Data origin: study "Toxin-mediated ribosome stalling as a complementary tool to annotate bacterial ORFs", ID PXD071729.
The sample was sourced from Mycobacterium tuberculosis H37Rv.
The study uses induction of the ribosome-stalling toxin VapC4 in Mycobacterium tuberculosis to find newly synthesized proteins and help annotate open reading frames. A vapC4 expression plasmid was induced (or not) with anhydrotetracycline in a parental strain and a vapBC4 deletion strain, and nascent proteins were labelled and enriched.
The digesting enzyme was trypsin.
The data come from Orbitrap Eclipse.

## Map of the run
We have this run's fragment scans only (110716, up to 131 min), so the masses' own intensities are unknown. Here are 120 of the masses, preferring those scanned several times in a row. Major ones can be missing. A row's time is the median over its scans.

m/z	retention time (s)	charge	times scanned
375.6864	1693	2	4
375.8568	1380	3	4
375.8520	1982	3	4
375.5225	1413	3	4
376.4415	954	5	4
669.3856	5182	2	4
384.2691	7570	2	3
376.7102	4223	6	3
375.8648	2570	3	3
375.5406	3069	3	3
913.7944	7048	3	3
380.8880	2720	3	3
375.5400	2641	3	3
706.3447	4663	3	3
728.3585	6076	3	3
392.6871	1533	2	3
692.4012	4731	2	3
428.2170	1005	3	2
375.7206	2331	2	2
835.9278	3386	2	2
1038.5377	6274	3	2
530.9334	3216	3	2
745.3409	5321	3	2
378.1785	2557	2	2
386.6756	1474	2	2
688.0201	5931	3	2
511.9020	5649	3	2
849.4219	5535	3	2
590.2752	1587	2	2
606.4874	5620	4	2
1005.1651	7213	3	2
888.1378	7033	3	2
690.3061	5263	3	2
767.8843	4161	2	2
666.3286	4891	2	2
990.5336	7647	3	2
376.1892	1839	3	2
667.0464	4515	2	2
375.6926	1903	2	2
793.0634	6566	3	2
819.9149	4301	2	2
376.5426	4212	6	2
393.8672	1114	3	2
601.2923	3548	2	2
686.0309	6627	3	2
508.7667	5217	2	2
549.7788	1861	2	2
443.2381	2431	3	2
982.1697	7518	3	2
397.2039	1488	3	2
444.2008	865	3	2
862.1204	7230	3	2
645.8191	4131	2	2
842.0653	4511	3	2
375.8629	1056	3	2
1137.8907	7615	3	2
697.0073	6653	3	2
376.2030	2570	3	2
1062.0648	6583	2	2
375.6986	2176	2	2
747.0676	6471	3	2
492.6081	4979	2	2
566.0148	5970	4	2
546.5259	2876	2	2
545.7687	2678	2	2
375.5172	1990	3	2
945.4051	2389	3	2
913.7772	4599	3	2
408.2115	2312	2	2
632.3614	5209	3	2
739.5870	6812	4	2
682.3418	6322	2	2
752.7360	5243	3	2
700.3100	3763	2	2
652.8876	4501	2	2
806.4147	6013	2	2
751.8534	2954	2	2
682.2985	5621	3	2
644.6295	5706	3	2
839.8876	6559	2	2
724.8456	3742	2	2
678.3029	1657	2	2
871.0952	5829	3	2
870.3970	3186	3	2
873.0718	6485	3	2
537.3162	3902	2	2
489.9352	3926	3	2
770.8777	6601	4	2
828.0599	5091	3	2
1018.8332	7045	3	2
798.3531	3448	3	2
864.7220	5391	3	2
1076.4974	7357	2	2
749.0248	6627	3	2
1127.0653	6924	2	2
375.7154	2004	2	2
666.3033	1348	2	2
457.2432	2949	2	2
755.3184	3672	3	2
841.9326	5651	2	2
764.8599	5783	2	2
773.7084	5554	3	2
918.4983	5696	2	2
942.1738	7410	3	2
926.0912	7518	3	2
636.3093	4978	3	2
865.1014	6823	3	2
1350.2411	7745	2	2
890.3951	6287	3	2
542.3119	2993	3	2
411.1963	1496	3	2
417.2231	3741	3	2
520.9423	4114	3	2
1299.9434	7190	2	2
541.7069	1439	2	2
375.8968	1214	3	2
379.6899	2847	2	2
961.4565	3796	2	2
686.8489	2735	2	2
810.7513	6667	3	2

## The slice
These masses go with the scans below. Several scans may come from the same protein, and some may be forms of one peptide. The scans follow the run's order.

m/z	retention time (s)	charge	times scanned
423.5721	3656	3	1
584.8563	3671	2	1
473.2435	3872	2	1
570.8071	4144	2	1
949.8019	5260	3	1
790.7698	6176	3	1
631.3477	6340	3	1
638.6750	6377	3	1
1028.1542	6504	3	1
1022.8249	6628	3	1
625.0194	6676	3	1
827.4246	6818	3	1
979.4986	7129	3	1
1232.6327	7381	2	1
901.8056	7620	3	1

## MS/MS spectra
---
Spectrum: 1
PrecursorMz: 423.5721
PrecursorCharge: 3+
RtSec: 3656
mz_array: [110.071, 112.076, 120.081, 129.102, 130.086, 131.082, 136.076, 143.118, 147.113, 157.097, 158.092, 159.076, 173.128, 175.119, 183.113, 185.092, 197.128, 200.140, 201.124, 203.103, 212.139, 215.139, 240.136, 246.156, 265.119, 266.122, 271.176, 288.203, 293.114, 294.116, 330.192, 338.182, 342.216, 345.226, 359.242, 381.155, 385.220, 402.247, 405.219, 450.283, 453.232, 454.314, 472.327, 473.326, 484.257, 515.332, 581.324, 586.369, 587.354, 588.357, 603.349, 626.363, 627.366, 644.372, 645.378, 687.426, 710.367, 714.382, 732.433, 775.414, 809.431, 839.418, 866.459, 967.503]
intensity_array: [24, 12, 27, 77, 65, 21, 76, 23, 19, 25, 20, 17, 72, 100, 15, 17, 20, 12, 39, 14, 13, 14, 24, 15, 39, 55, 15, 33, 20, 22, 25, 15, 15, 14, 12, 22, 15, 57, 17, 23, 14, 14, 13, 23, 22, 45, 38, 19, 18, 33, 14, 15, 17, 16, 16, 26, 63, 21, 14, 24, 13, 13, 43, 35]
Matched peaks: 175.119: y1+ +R, 338.182: y2+ +Y, 200.140: b2+ +KA, 158.092: y1-NH3+, 183.113: b2-NH3+, 212.139: b4-H2O++, 136.076: imm. Y
Leading candidate: KAQIIVDYYR
Conf.: fairly confident, 90%
Source protein: Ribonucleoside-diphosphate reductase subunit beta nrdF1 (nrdF1, P9WH73)

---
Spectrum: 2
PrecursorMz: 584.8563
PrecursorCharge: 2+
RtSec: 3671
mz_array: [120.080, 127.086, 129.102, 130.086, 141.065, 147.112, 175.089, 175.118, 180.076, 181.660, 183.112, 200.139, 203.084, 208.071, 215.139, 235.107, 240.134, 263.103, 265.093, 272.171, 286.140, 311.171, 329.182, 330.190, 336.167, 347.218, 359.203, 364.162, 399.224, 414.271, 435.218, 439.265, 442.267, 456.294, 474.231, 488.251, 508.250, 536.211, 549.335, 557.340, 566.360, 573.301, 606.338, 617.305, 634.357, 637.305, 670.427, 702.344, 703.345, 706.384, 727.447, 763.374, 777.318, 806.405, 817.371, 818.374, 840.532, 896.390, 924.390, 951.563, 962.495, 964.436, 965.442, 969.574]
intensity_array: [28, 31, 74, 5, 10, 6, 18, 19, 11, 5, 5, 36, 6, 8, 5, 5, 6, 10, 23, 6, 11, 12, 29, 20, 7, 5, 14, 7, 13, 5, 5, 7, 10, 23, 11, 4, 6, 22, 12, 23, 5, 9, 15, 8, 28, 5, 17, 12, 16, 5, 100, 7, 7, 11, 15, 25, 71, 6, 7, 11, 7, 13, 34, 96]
Matched peaks: 175.118: y1+ +R, 456.294: y4+ +PLA, 557.340: y5+ +T, 670.427: y6+ +L, 727.447: y7+ +G, 840.532: y8+ +L, 969.574: y9+ +E, 549.335: y10++ +K, 200.139: b2+ +AK, 329.182: b3+ +E, 442.267: b4+ +L, 439.265: y4-NH3+, 951.563: y9-H2O+, 183.112: b2-NH3+, 311.171: b3-H2O+, 414.271: a4+, 215.139: int(LT)
Leading candidate: AKELGLTPLAR
Conf.: confident, 99%
Source protein: Probable beta-ketoacyl CoA thiolase FadA3 (fadA3, O53422)
Probably co-isolated: AMFDEVDSPR/2 at m/z 583.76, with 203.084: b2+, 272.171: y2+, 359.203: y3+, 474.231: y4+, 573.301: y5+, 702.344: y6+, 817.371: y7+, 964.436: y8+

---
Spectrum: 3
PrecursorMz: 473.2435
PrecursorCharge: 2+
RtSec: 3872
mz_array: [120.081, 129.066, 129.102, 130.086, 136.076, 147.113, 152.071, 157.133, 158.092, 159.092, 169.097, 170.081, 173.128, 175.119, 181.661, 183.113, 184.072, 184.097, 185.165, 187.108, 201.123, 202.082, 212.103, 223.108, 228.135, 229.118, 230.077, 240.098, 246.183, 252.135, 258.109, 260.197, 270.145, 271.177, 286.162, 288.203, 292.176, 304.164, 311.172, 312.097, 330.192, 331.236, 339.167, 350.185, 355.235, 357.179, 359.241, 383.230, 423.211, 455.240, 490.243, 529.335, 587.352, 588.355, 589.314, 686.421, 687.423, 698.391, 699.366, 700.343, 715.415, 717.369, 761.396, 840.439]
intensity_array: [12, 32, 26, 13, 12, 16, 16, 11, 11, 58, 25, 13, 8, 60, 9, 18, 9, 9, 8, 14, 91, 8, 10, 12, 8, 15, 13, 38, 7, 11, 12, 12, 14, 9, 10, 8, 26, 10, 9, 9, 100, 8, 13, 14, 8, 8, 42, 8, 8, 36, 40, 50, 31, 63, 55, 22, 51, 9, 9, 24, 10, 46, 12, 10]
Matched peaks: 175.119: y1+ +R, 304.164: y2+ +E, 490.243: y3+ +W, 589.314: y4+ +V, 717.369: y5+ +Q, 229.118: b2+ +DL, 357.179: b3+ +Q, 158.092: y1-NH3+, 699.366: y5-H2O+, 700.343: y5-NH3+, 350.185: y5-H2O++, 339.167: b3-H2O+, 201.123: a2+, 159.092: imm. W
Leading candidate: DLQVWER
Conf.: fairly confident, 85%
Other candidates: something else [doubtful, 15%]
Source protein: Ribonucleoside-diphosphate reductase subunit beta nrdF1 (nrdF1, P9WH73)

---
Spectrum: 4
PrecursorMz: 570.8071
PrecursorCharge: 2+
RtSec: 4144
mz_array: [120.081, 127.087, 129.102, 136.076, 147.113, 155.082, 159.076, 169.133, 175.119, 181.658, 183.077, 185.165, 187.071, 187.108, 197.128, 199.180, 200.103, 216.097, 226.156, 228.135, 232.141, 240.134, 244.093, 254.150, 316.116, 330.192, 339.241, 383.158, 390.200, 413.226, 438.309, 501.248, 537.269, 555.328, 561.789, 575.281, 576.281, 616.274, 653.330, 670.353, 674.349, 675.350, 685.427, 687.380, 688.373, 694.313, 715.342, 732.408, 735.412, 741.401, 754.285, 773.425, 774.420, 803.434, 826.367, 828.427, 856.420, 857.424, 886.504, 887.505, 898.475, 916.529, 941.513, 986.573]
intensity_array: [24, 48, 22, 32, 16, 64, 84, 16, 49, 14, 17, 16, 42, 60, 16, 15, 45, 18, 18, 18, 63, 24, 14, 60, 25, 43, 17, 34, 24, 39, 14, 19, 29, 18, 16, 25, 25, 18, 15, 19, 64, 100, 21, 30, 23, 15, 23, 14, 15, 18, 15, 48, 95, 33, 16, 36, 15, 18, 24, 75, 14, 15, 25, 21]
Matched peaks: 175.119: y1+ +R, 501.248: y3+ +YY, 616.274: y4+ +D, 715.342: y5+ +V, 828.427: y6+ +I, 941.513: y7+ +I, 200.103: b2+ +AQ, 803.434: b7+, 183.077: b2-NH3+, 136.076: imm. Y
Leading candidate: AQIIVDYYR
Conf.: confident, 99%
Source protein: Ribonucleoside-diphosphate reductase subunit beta nrdF1 (nrdF1, P9WH73)
Probably co-isolated: GPVLVVVEDGR/2 at m/z 570.33, with 155.082: b2+, 232.141: y2+, 254.150: b3+, 575.281: y5+, 674.349: y6+, 886.504: y8+

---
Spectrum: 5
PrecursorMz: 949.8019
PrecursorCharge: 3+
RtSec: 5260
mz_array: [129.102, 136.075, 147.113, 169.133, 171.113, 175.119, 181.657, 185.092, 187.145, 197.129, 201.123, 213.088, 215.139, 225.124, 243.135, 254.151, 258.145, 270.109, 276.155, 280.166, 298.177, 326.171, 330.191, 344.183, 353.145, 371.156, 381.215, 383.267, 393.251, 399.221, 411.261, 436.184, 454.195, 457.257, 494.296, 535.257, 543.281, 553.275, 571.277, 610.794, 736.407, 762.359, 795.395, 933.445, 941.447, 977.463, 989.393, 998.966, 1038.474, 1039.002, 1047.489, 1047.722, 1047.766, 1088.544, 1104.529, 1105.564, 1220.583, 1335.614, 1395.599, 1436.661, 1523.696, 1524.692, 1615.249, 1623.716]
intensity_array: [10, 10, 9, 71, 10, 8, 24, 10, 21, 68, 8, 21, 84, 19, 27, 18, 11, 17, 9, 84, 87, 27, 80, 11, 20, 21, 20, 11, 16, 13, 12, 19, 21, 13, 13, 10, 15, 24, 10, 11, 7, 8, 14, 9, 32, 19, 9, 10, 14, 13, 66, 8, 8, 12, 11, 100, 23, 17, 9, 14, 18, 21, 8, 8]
Matched peaks: 147.113: y1+ +K, 276.155: y2+ +E, 795.395: y7+, 1105.564: y10+ +GPR, 553.275: y10++, 1220.583: y11+ +D, 610.794: y11++, 1335.614: y12+ +D, 1436.661: y13+ +T, 1523.696: y14+ +S, 762.359: y14++, 941.447: y18++, 998.966: y19++ +D, 1047.489: y20++ +P, 243.135: b2+ +EI, 344.183: b3+ +T, 129.102: y1-H2O+, 258.145: y2-H2O+, 1088.544: y10-NH3+, 1038.474: y20-H2O++, 225.124: b2-H2O+, 326.171: b3-H2O+, 215.139: a2+, 270.109: int(PDG), 280.166: int(TPV-H2O), 298.177: int(TPV), 371.156: int(PDGT), 399.221: int(TPVT), 411.261: int(ITPV), 136.075: imm. Y, 1524.692: y14+ 13C
Leading candidate: EITPVTLPDGTTVSTDDGPRPGTTYEK
Conf.: confident, 99%
Source protein: Probable beta-ketoacyl CoA thiolase FadA3 (fadA3, O53422)

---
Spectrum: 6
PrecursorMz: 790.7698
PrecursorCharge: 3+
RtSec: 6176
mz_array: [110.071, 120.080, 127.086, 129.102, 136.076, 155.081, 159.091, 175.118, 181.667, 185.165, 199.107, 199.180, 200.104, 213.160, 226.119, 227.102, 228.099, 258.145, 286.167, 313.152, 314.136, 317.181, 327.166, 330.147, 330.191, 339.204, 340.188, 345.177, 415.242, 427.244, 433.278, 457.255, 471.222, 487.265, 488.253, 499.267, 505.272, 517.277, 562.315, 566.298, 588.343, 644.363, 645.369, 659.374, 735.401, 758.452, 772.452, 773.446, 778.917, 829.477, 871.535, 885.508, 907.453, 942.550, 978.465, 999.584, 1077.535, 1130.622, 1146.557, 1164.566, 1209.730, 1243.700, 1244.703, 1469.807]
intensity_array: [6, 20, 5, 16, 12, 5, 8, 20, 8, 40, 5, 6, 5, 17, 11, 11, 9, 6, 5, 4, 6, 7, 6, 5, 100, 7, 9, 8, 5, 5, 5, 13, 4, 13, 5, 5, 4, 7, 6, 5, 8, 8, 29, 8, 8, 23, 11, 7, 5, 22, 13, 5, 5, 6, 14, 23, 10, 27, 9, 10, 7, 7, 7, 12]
Matched peaks: 433.278: y4+, 562.315: y5+ +E, 772.452: y7+ +PI, 829.477: y8+ +G, 415.242: y8++, 942.550: y9+ +L, 999.584: y10+ +G, 1130.622: y11+ +M, 1243.700: y12+ +I, 1469.807: y14+ +PE, 735.401: y14++, 778.917: y15++ +S, 213.160: b2+ +IV, 644.363: b7+, 129.102: y1-H2O+, 185.165: a2+, 258.145: int(TGV), 314.136: int(SPE), 340.188: int(PEI), 345.177: int(VSTG), 1244.703: y12+ 13C
Leading candidate: IVSTGVSGLSPEIMGLGPIEASKK
Conf.: confident, 99%
Source protein: Probable beta-ketoacyl CoA thiolase FadA3 (fadA3, O53422)
Probably co-isolated: GEQLVHDGAAVSPGALLIGGTVVGR/3 at m/z 791.77, with 175.118: y1+, 588.343: y6+, 645.369: y7+, 758.452: y8+, 871.535: y9+, 978.465: b10+, 1077.535: b11+, 1164.566: b12+, 1209.730: y13+

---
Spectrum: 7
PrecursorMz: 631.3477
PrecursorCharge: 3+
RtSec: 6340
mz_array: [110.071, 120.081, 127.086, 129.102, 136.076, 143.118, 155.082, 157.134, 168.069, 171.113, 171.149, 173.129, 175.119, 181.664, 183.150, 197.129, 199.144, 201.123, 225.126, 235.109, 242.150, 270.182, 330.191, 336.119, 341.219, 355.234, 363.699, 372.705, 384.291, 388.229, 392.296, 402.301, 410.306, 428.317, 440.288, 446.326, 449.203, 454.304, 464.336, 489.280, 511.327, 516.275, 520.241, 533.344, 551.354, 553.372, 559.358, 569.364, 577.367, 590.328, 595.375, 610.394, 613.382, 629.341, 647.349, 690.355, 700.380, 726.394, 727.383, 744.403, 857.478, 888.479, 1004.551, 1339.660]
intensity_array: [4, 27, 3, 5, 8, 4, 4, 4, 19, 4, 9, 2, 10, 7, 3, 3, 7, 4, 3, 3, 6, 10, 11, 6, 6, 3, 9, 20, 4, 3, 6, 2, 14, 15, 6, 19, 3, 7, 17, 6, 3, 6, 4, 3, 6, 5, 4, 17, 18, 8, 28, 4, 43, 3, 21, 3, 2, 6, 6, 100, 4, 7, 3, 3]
Matched peaks: 175.119: y1+ +R, 388.229: y3+ +VN, 489.280: y4+ +T, 590.328: y5+ +T, 647.349: y6+ +G, 744.403: y7+ +P, 372.705: y7++, 857.478: y8+ +L, 1004.551: y9+ +F, 1339.660: y12+ +GYD, 199.144: b2+ +VV, 270.182: b3+ +A, 440.288: b5+ +VA, 553.372: b6+ +L, 610.394: b7+ +G, 888.479: b9+ +YD, 629.341: y6-H2O+, 726.394: y7-H2O+, 363.699: y7-H2O++, 171.149: a2+, 127.086: int(PG-CO), 143.118: int(VA-CO), 155.082: int(PG), 171.113: int(VA), 173.129: int(TV-CO), 201.123: int(TV), 242.150: int(AVA), 336.119: int(GYD), 341.219: int(VAVA), 355.234: int(AVAL), 449.203: int(LGYD), 120.081: imm. F, 136.076: imm. Y
Leading candidate: VVAVALGYDFLPGTTVNR
Conf.: confident, 98%
Source protein: Probable beta-ketoacyl CoA thiolase FadA3 (fadA3, O53422)

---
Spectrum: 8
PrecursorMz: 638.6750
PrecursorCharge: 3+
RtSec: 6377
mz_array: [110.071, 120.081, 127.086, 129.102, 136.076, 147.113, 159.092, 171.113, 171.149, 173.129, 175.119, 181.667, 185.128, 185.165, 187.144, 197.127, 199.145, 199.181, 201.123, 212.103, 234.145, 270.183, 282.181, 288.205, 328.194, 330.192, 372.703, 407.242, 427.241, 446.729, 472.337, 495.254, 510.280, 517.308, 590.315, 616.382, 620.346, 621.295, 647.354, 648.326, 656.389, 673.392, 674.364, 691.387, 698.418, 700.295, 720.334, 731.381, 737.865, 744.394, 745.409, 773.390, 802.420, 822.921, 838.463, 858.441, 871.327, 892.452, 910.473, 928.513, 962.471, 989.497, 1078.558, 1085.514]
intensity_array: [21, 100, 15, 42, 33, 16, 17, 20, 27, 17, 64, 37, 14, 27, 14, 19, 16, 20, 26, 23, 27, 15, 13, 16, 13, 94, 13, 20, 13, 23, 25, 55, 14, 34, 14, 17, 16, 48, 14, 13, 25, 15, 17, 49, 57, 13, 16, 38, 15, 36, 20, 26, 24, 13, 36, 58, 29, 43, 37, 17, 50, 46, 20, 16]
Compared with scan 7, the neutral mass is about 21.98 Da heavier. Shared peaks include that scan's b2+, b3+, y1+, y5+, y6+, y7+ and y7++. Shifted by that mass: that scan's b9+ to 910.473.
Matched peaks: 175.119: y1+ +R, 590.315: y5+, 647.354: y6+ +G, 744.394: y7+ +P, 372.703: y7++, 737.865: y13++, 773.390: y14++ +A, 822.921: y15++ +V, 858.441: y16++ +A, 199.145: b2+ +VV, 270.183: b3+ +A, 910.473: b9+, 892.452: b9-H2O+, 171.149: a2+, 120.081: imm. F, 136.076: imm. Y
Leading candidate: VVAVALGYDFLPGTTVNR, carrying a sodium ion in place of a proton (+21.982 Da) at an undetermined site
Conf.: fairly confident, 90%
Source protein: Probable beta-ketoacyl CoA thiolase FadA3 (fadA3, O53422)

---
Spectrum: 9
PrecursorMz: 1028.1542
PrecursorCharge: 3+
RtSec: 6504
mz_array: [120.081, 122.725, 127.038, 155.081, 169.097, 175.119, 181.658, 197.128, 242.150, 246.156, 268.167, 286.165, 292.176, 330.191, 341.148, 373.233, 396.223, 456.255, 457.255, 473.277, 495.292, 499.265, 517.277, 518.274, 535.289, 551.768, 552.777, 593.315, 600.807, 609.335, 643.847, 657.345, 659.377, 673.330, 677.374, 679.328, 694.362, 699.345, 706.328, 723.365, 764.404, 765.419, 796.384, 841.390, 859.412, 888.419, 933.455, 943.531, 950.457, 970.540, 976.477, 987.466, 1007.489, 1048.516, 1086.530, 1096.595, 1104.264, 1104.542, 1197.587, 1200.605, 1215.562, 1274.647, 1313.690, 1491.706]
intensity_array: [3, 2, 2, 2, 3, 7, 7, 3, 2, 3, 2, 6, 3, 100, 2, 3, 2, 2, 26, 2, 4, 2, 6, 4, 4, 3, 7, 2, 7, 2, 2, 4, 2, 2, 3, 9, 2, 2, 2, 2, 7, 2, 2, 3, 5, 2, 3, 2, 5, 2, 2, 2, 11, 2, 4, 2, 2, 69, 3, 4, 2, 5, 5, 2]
Matched peaks: 175.119: y1+ +R, 246.156: y2+ +A, 473.277: y4+ +NI, 677.374: y6+ +GF, 764.404: y7+ +S, 950.457: y9+ +GE, 1007.489: y10+ +G, 1104.542: y11+ +P, 552.777: y11++, 1274.647: y13+ +GL, 1491.706: y15+ +GC[+57.0215], 197.128: b2+ +VP, 268.167: b3+ +A, 495.292: b5+ +LN, 970.540: b9+, 1200.605: b11+ +DD, 600.807: b11++, 1313.690: b12+ +L, 657.345: b12++, 796.384: b14++ +MM[+15.9949], 456.255: y4-NH3+, 1086.530: y11-H2O+, 155.081: int(PG), 169.097: int(PA), 242.150: int(QI), 341.148: int(PGGE), 396.223: int(PALN), 120.081: imm. F
Leading candidate: VPALNPHQIDDLMM[+15.9949]GC[+57.0215]GLPGGESGFNIAR
Conf.: leaning, 70%
Other candidates: VPALNPHQIDDLM[+15.9949]MGC[+57.0215]GLPGGESGFNIAR [doubtful, 30%]
These differ only in where the modification sits.
Source protein: Probable beta-ketoacyl CoA thiolase FadA3 (fadA3, O53422)

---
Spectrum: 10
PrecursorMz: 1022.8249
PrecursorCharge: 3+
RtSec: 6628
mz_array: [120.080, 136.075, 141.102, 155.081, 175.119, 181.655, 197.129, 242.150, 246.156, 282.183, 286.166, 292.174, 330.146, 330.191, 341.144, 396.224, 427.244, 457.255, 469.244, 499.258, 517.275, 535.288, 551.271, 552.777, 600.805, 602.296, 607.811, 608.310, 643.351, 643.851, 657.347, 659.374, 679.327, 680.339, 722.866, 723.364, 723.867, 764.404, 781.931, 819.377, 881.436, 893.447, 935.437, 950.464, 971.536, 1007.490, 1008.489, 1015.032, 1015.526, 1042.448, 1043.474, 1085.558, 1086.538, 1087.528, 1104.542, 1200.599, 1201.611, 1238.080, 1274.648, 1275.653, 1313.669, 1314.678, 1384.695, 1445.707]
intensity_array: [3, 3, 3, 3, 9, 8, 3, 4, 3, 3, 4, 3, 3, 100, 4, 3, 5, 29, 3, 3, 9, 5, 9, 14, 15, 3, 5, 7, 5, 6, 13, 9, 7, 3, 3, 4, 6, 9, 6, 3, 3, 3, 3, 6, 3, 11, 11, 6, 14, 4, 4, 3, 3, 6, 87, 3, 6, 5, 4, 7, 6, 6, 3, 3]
Matched peaks: 175.119: y1+ +R, 246.156: y2+ +A, 764.404: y7+, 893.447: y8+ +E, 950.464: y9+ +G, 1007.490: y10+ +G, 1104.542: y11+ +P, 552.777: y11++, 1274.648: y13+ +GL, 197.129: b2+ +VP, 1200.599: b11+, 600.805: b11++, 657.347: b12++ +L, 722.866: b13++ +M, 1086.538: y11-H2O+, 282.183: int(PAL), 341.144: int(PGGE), 396.224: int(PALN), 120.080: imm. F, 723.364: b13++ 13C, 723.867: b13++ 13C2, 1008.489: y10+ 13C, 1275.653: y13+ 13C
Leading candidate: VPALNPHQIDDLMMGC[+57.0215]GLPGGESGFNIAR
Conf.: confident, 99%
Source protein: Probable beta-ketoacyl CoA thiolase FadA3 (fadA3, O53422)

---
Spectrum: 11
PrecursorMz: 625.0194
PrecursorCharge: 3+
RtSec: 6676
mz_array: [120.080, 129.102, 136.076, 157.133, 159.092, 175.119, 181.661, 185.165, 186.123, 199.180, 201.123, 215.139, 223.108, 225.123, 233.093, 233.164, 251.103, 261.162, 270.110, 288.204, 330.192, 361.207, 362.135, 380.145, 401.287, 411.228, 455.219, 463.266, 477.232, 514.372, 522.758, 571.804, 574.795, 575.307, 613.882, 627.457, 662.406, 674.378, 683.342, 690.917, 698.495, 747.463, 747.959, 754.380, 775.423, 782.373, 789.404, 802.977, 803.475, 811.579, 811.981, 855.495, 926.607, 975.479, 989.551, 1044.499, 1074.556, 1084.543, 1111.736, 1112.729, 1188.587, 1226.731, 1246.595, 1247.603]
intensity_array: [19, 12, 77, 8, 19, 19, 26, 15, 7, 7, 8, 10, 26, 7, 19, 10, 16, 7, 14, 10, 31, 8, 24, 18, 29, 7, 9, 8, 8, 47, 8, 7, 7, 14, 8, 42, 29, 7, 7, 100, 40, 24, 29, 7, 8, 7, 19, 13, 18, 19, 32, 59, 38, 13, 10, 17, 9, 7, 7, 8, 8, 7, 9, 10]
Matched peaks: 175.119: y1+ +R, 288.204: y2+ +L, 401.287: y3+ +L, 514.372: y4+ +L, 627.457: y5+ +I, 698.495: y6+ +A, 811.579: y7+ +L, 926.607: y8+ +D, 1111.736: y10+ +GK, 613.882: y11++ +D, 662.406: y12++ +P, 690.917: y13++ +G, 747.463: y14++ +L, 811.981: y15++ +E, 855.495: y16++ +S, 251.103: b2+ +YS, 380.145: b3+ +E, 1246.595: b12+, 802.977: y15-H2O++, 803.475: y15-NH3++, 233.093: b2-H2O+, 362.135: b3-H2O+, 223.108: a2+, 186.123: int(GK), 270.110: int(GPD), 136.076: imm. Y, 747.959: y14++ 13C, 1112.729: y10+ 13C, 1247.603: b12+ 13C
Leading candidate: YSELGPDGKDLAILLLR
Conf.: confident, 99%
Source protein: Intracellular chorismate mutase (Rv0948c, P9WIC1)

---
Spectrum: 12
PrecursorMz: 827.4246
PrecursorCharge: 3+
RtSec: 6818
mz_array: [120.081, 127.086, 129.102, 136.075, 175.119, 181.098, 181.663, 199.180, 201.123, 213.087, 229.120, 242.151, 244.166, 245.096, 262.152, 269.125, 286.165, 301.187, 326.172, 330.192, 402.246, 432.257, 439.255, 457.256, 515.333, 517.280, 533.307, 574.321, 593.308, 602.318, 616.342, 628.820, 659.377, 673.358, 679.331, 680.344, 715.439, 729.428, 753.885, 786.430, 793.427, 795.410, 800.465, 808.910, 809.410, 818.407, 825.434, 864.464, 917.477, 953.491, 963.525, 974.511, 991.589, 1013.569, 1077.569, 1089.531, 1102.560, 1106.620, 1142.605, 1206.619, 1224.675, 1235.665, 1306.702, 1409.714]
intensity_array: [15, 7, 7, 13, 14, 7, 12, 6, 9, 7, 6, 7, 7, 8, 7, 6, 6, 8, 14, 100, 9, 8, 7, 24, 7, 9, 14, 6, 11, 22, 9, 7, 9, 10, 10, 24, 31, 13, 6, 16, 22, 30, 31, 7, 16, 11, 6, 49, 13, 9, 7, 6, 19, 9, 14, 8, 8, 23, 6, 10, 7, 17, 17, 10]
Matched peaks: 175.119: y1+ +R, 262.152: y2+ +S, 432.257: y4+ +GI, 533.307: y5+ +T, 680.344: y6+ +M[+15.9949], 793.427: y7+ +I, 864.464: y8+ +A, 963.525: y9+ +V, 1077.569: y10+ +N, 1206.619: y11+ +E, 753.885: y14++ +QTA, 326.172: b3+ +LPD, 439.255: b4+ +I, 602.318: b5+ +Y, 917.477: b8+ +IAM, 974.511: b9+ +G, 1102.560: b10+ +Q, 616.342: y6-CH4SO+, 729.428: y7-CH4SO+, 800.465: y8-CH4SO+, 1013.569: y10-CH4SO+, 574.321: a5+, 673.358: int(PDIYIA), 136.075: imm. Y
Leading candidate: LPDIYIAMGQTAENVAIM[+15.9949]TGISR
Conf.: confident, 99%
Source protein: Probable beta-ketoacyl CoA thiolase FadA3 (fadA3, O53422)

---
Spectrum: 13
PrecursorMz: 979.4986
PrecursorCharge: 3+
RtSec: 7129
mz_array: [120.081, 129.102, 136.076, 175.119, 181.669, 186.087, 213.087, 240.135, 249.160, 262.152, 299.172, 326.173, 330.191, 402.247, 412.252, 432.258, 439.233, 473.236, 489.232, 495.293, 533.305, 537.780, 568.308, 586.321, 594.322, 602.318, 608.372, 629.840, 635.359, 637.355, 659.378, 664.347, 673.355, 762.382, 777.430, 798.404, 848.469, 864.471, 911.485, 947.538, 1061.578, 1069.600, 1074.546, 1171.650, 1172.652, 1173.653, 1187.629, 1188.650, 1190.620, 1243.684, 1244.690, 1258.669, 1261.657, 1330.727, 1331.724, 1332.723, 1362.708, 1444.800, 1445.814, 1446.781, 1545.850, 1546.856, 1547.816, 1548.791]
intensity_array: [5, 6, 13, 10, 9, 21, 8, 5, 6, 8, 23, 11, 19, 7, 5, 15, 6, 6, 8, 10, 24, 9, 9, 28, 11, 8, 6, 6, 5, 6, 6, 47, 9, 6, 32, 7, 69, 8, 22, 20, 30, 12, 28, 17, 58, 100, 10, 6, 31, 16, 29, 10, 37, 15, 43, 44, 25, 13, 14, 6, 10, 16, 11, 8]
Compared with scan 12, the neutral mass is about 456.22 Da heavier. Shared peaks include scan 12's y1+, y2+, y4+ and y5+.
Matched peaks: 175.119: y1+ +R, 262.152: y2+ +S, 432.258: y4+ +GI, 533.305: y5+ +T, 664.347: y6+ +M, 777.430: y7+ +I, 848.469: y8+ +A, 947.538: y9+ +V, 1061.578: y10+ +N, 1190.620: y11+ +E, 1261.657: y12+ +A, 1362.708: y13+ +T, 473.236: b4+, 586.321: b5+ +L, 798.404: b7+ +PD, 911.485: b8+ +I, 1074.546: b9+ +Y, 537.780: b9++, 1187.629: b10+ +I, 594.322: b10++, 1258.669: b11+ +A, 629.840: b11++, 568.308: b5-H2O+, 186.087: int(GQ), 213.087: int(PD), 326.173: int(LPD), 489.232: int(PDIY), 602.318: int(PDIYI), 673.355: int(PDIYIA), 136.076: imm. Y
Leading candidate: TDQKLPDIYIAMGQTAENVAIMTGISR
Conf.: confident, 99%
Source protein: Probable beta-ketoacyl CoA thiolase FadA3 (fadA3, O53422)

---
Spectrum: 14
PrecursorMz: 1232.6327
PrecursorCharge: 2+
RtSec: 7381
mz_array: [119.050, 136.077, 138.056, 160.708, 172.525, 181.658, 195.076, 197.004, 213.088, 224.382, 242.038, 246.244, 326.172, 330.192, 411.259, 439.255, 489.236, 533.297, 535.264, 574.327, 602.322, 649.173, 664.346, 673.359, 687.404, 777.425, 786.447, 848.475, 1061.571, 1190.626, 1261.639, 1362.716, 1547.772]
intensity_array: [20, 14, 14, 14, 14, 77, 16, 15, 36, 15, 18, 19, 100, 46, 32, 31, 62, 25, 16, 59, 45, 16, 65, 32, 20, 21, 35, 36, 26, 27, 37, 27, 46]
Compared with scan 12, the neutral mass is about 16.00 Da lighter. The peaks in common include scan 12's b3+, b4+, b5+ and y5+. Shifted by that mass: scan 12's y6+ to 664.346, y7+ to 777.425, y8+ to 848.475, y10+ to 1061.571, y11+ to 1190.626.
Matched peaks: 533.297: y5+, 664.346: y6+ +M, 777.425: y7+ +I, 848.475: y8+ +A, 1061.571: y10+ +NV, 1190.626: y11+ +E, 1261.639: y12+ +A, 1362.716: y13+ +T, 1547.772: y15+ +GQ, 326.172: b3+ +LPD, 439.255: b4+ +I, 602.322: b5+ +Y, 786.447: b7+ +IA, 411.259: a4+, 574.327: a5+, 213.088: int(PD), 489.236: int(PDIY), 673.359: int(PDIYIA), 136.077: imm. Y
Leading candidate: LPDIYIAMGQTAENVAIMTGISR
Conf.: confident, 99%
Source protein: Probable beta-ketoacyl CoA thiolase FadA3 (fadA3, O53422)

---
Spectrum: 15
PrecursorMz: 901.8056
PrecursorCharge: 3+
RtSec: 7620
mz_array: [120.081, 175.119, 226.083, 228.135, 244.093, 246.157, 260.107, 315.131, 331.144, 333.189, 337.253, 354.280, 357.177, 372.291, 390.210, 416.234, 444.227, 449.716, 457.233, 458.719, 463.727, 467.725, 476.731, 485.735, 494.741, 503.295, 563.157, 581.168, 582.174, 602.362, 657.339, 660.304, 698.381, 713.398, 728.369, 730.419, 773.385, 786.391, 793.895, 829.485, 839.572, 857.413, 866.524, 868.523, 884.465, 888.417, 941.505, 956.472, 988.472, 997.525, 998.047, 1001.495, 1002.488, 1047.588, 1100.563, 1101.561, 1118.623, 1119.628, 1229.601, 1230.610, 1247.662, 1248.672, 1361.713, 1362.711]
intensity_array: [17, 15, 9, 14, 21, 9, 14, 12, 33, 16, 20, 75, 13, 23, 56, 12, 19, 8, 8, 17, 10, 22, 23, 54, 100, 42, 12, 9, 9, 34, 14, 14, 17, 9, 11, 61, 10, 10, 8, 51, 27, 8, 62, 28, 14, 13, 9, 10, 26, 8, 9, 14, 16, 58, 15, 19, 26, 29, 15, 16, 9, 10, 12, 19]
Matched peaks: 175.119: y1+ +R, 246.157: y2+ +A, 333.189: y3+ +S, 390.210: y4+ +G, 503.295: y5+ +L, 602.362: y6+ +V, 730.419: y7+ +Q, 829.485: y8+ +V, 1047.588: y10+ +FA, 1118.623: y11+ +A, 1247.662: y12+ +E, 1361.713: y13+ +N, 260.107: b3+ +AGM, 331.144: b4+ +A, 444.227: b5+ +I, 660.304: b7+ +TD, 773.385: b8+ +I, 888.417: b9+ +D, 1001.495: b10+ +L, 1100.563: b11+ +V, 1229.601: b12+ +E, 713.398: y7-NH3+, 416.234: a5+, 226.083: int(NE-H2O), 228.135: int(IN), 244.093: int(NE), 315.131: int(NEA), 357.177: int(EIN), 120.081: imm. F, 1101.561: b11+ 13C, 1119.628: y11+ 13C, 1230.610: b12+ 13C, 1248.672: y12+ 13C, 1362.711: y13+ 13C
Leading candidate: AGMAITDIDLVEINEAFAVQVLGSAR
Conf.: confident, 99%
Source protein: Probable beta-ketoacyl CoA thiolase FadA3 (fadA3, O53422)

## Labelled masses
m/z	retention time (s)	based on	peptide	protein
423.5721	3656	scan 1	KAQIIVDYYR	nrdF1
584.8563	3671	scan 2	AKELGLTPLAR	fadA3
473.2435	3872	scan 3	DLQVWER	nrdF1
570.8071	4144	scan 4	AQIIVDYYR	nrdF1
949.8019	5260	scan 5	EITPVTLPDGTTVSTDDGPRPGTTYEK	fadA3
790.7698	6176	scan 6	IVSTGVSGLSPEIMGLGPIEASKK	fadA3
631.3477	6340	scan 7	VVAVALGYDFLPGTTVNR	fadA3
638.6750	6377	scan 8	VVAVALGYDFLPGTTVNR and a sodium ion in place of a proton (+21.982 Da), position not fixed by the fragments	fadA3
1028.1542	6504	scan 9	VPALNPHQIDDLMM[+15.9949]GC[+57.0215]GLPGGESGFNIAR (site uncertain)	fadA3
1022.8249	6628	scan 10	VPALNPHQIDDLMMGC[+57.0215]GLPGGESGFNIAR	fadA3
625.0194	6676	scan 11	YSELGPDGKDLAILLLR	Rv0948c
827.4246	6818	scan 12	LPDIYIAMGQTAENVAIM[+15.9949]TGISR	fadA3
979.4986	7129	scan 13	TDQKLPDIYIAMGQTAENVAIMTGISR	fadA3
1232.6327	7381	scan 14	LPDIYIAMGQTAENVAIMTGISR	fadA3
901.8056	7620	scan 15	AGMAITDIDLVEINEAFAVQVLGSAR	fadA3

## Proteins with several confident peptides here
- Scans 1, 3 and 4: 3 peptides of Ribonucleoside-diphosphate reductase subunit beta nrdF1 (nrdF1, P9WH73). These scans cover residues 22-28 and 137-146 of its 322 residues.
- Scans 2, 5, 6, 7, 8, 9, 10, 12, 13, 14 and 15: 8 peptides of Probable beta-ketoacyl CoA thiolase FadA3 (fadA3, O53422). These scans cover residues 42-88, 161-187, 213-239, 276-310 and 315-340 of its 405 residues.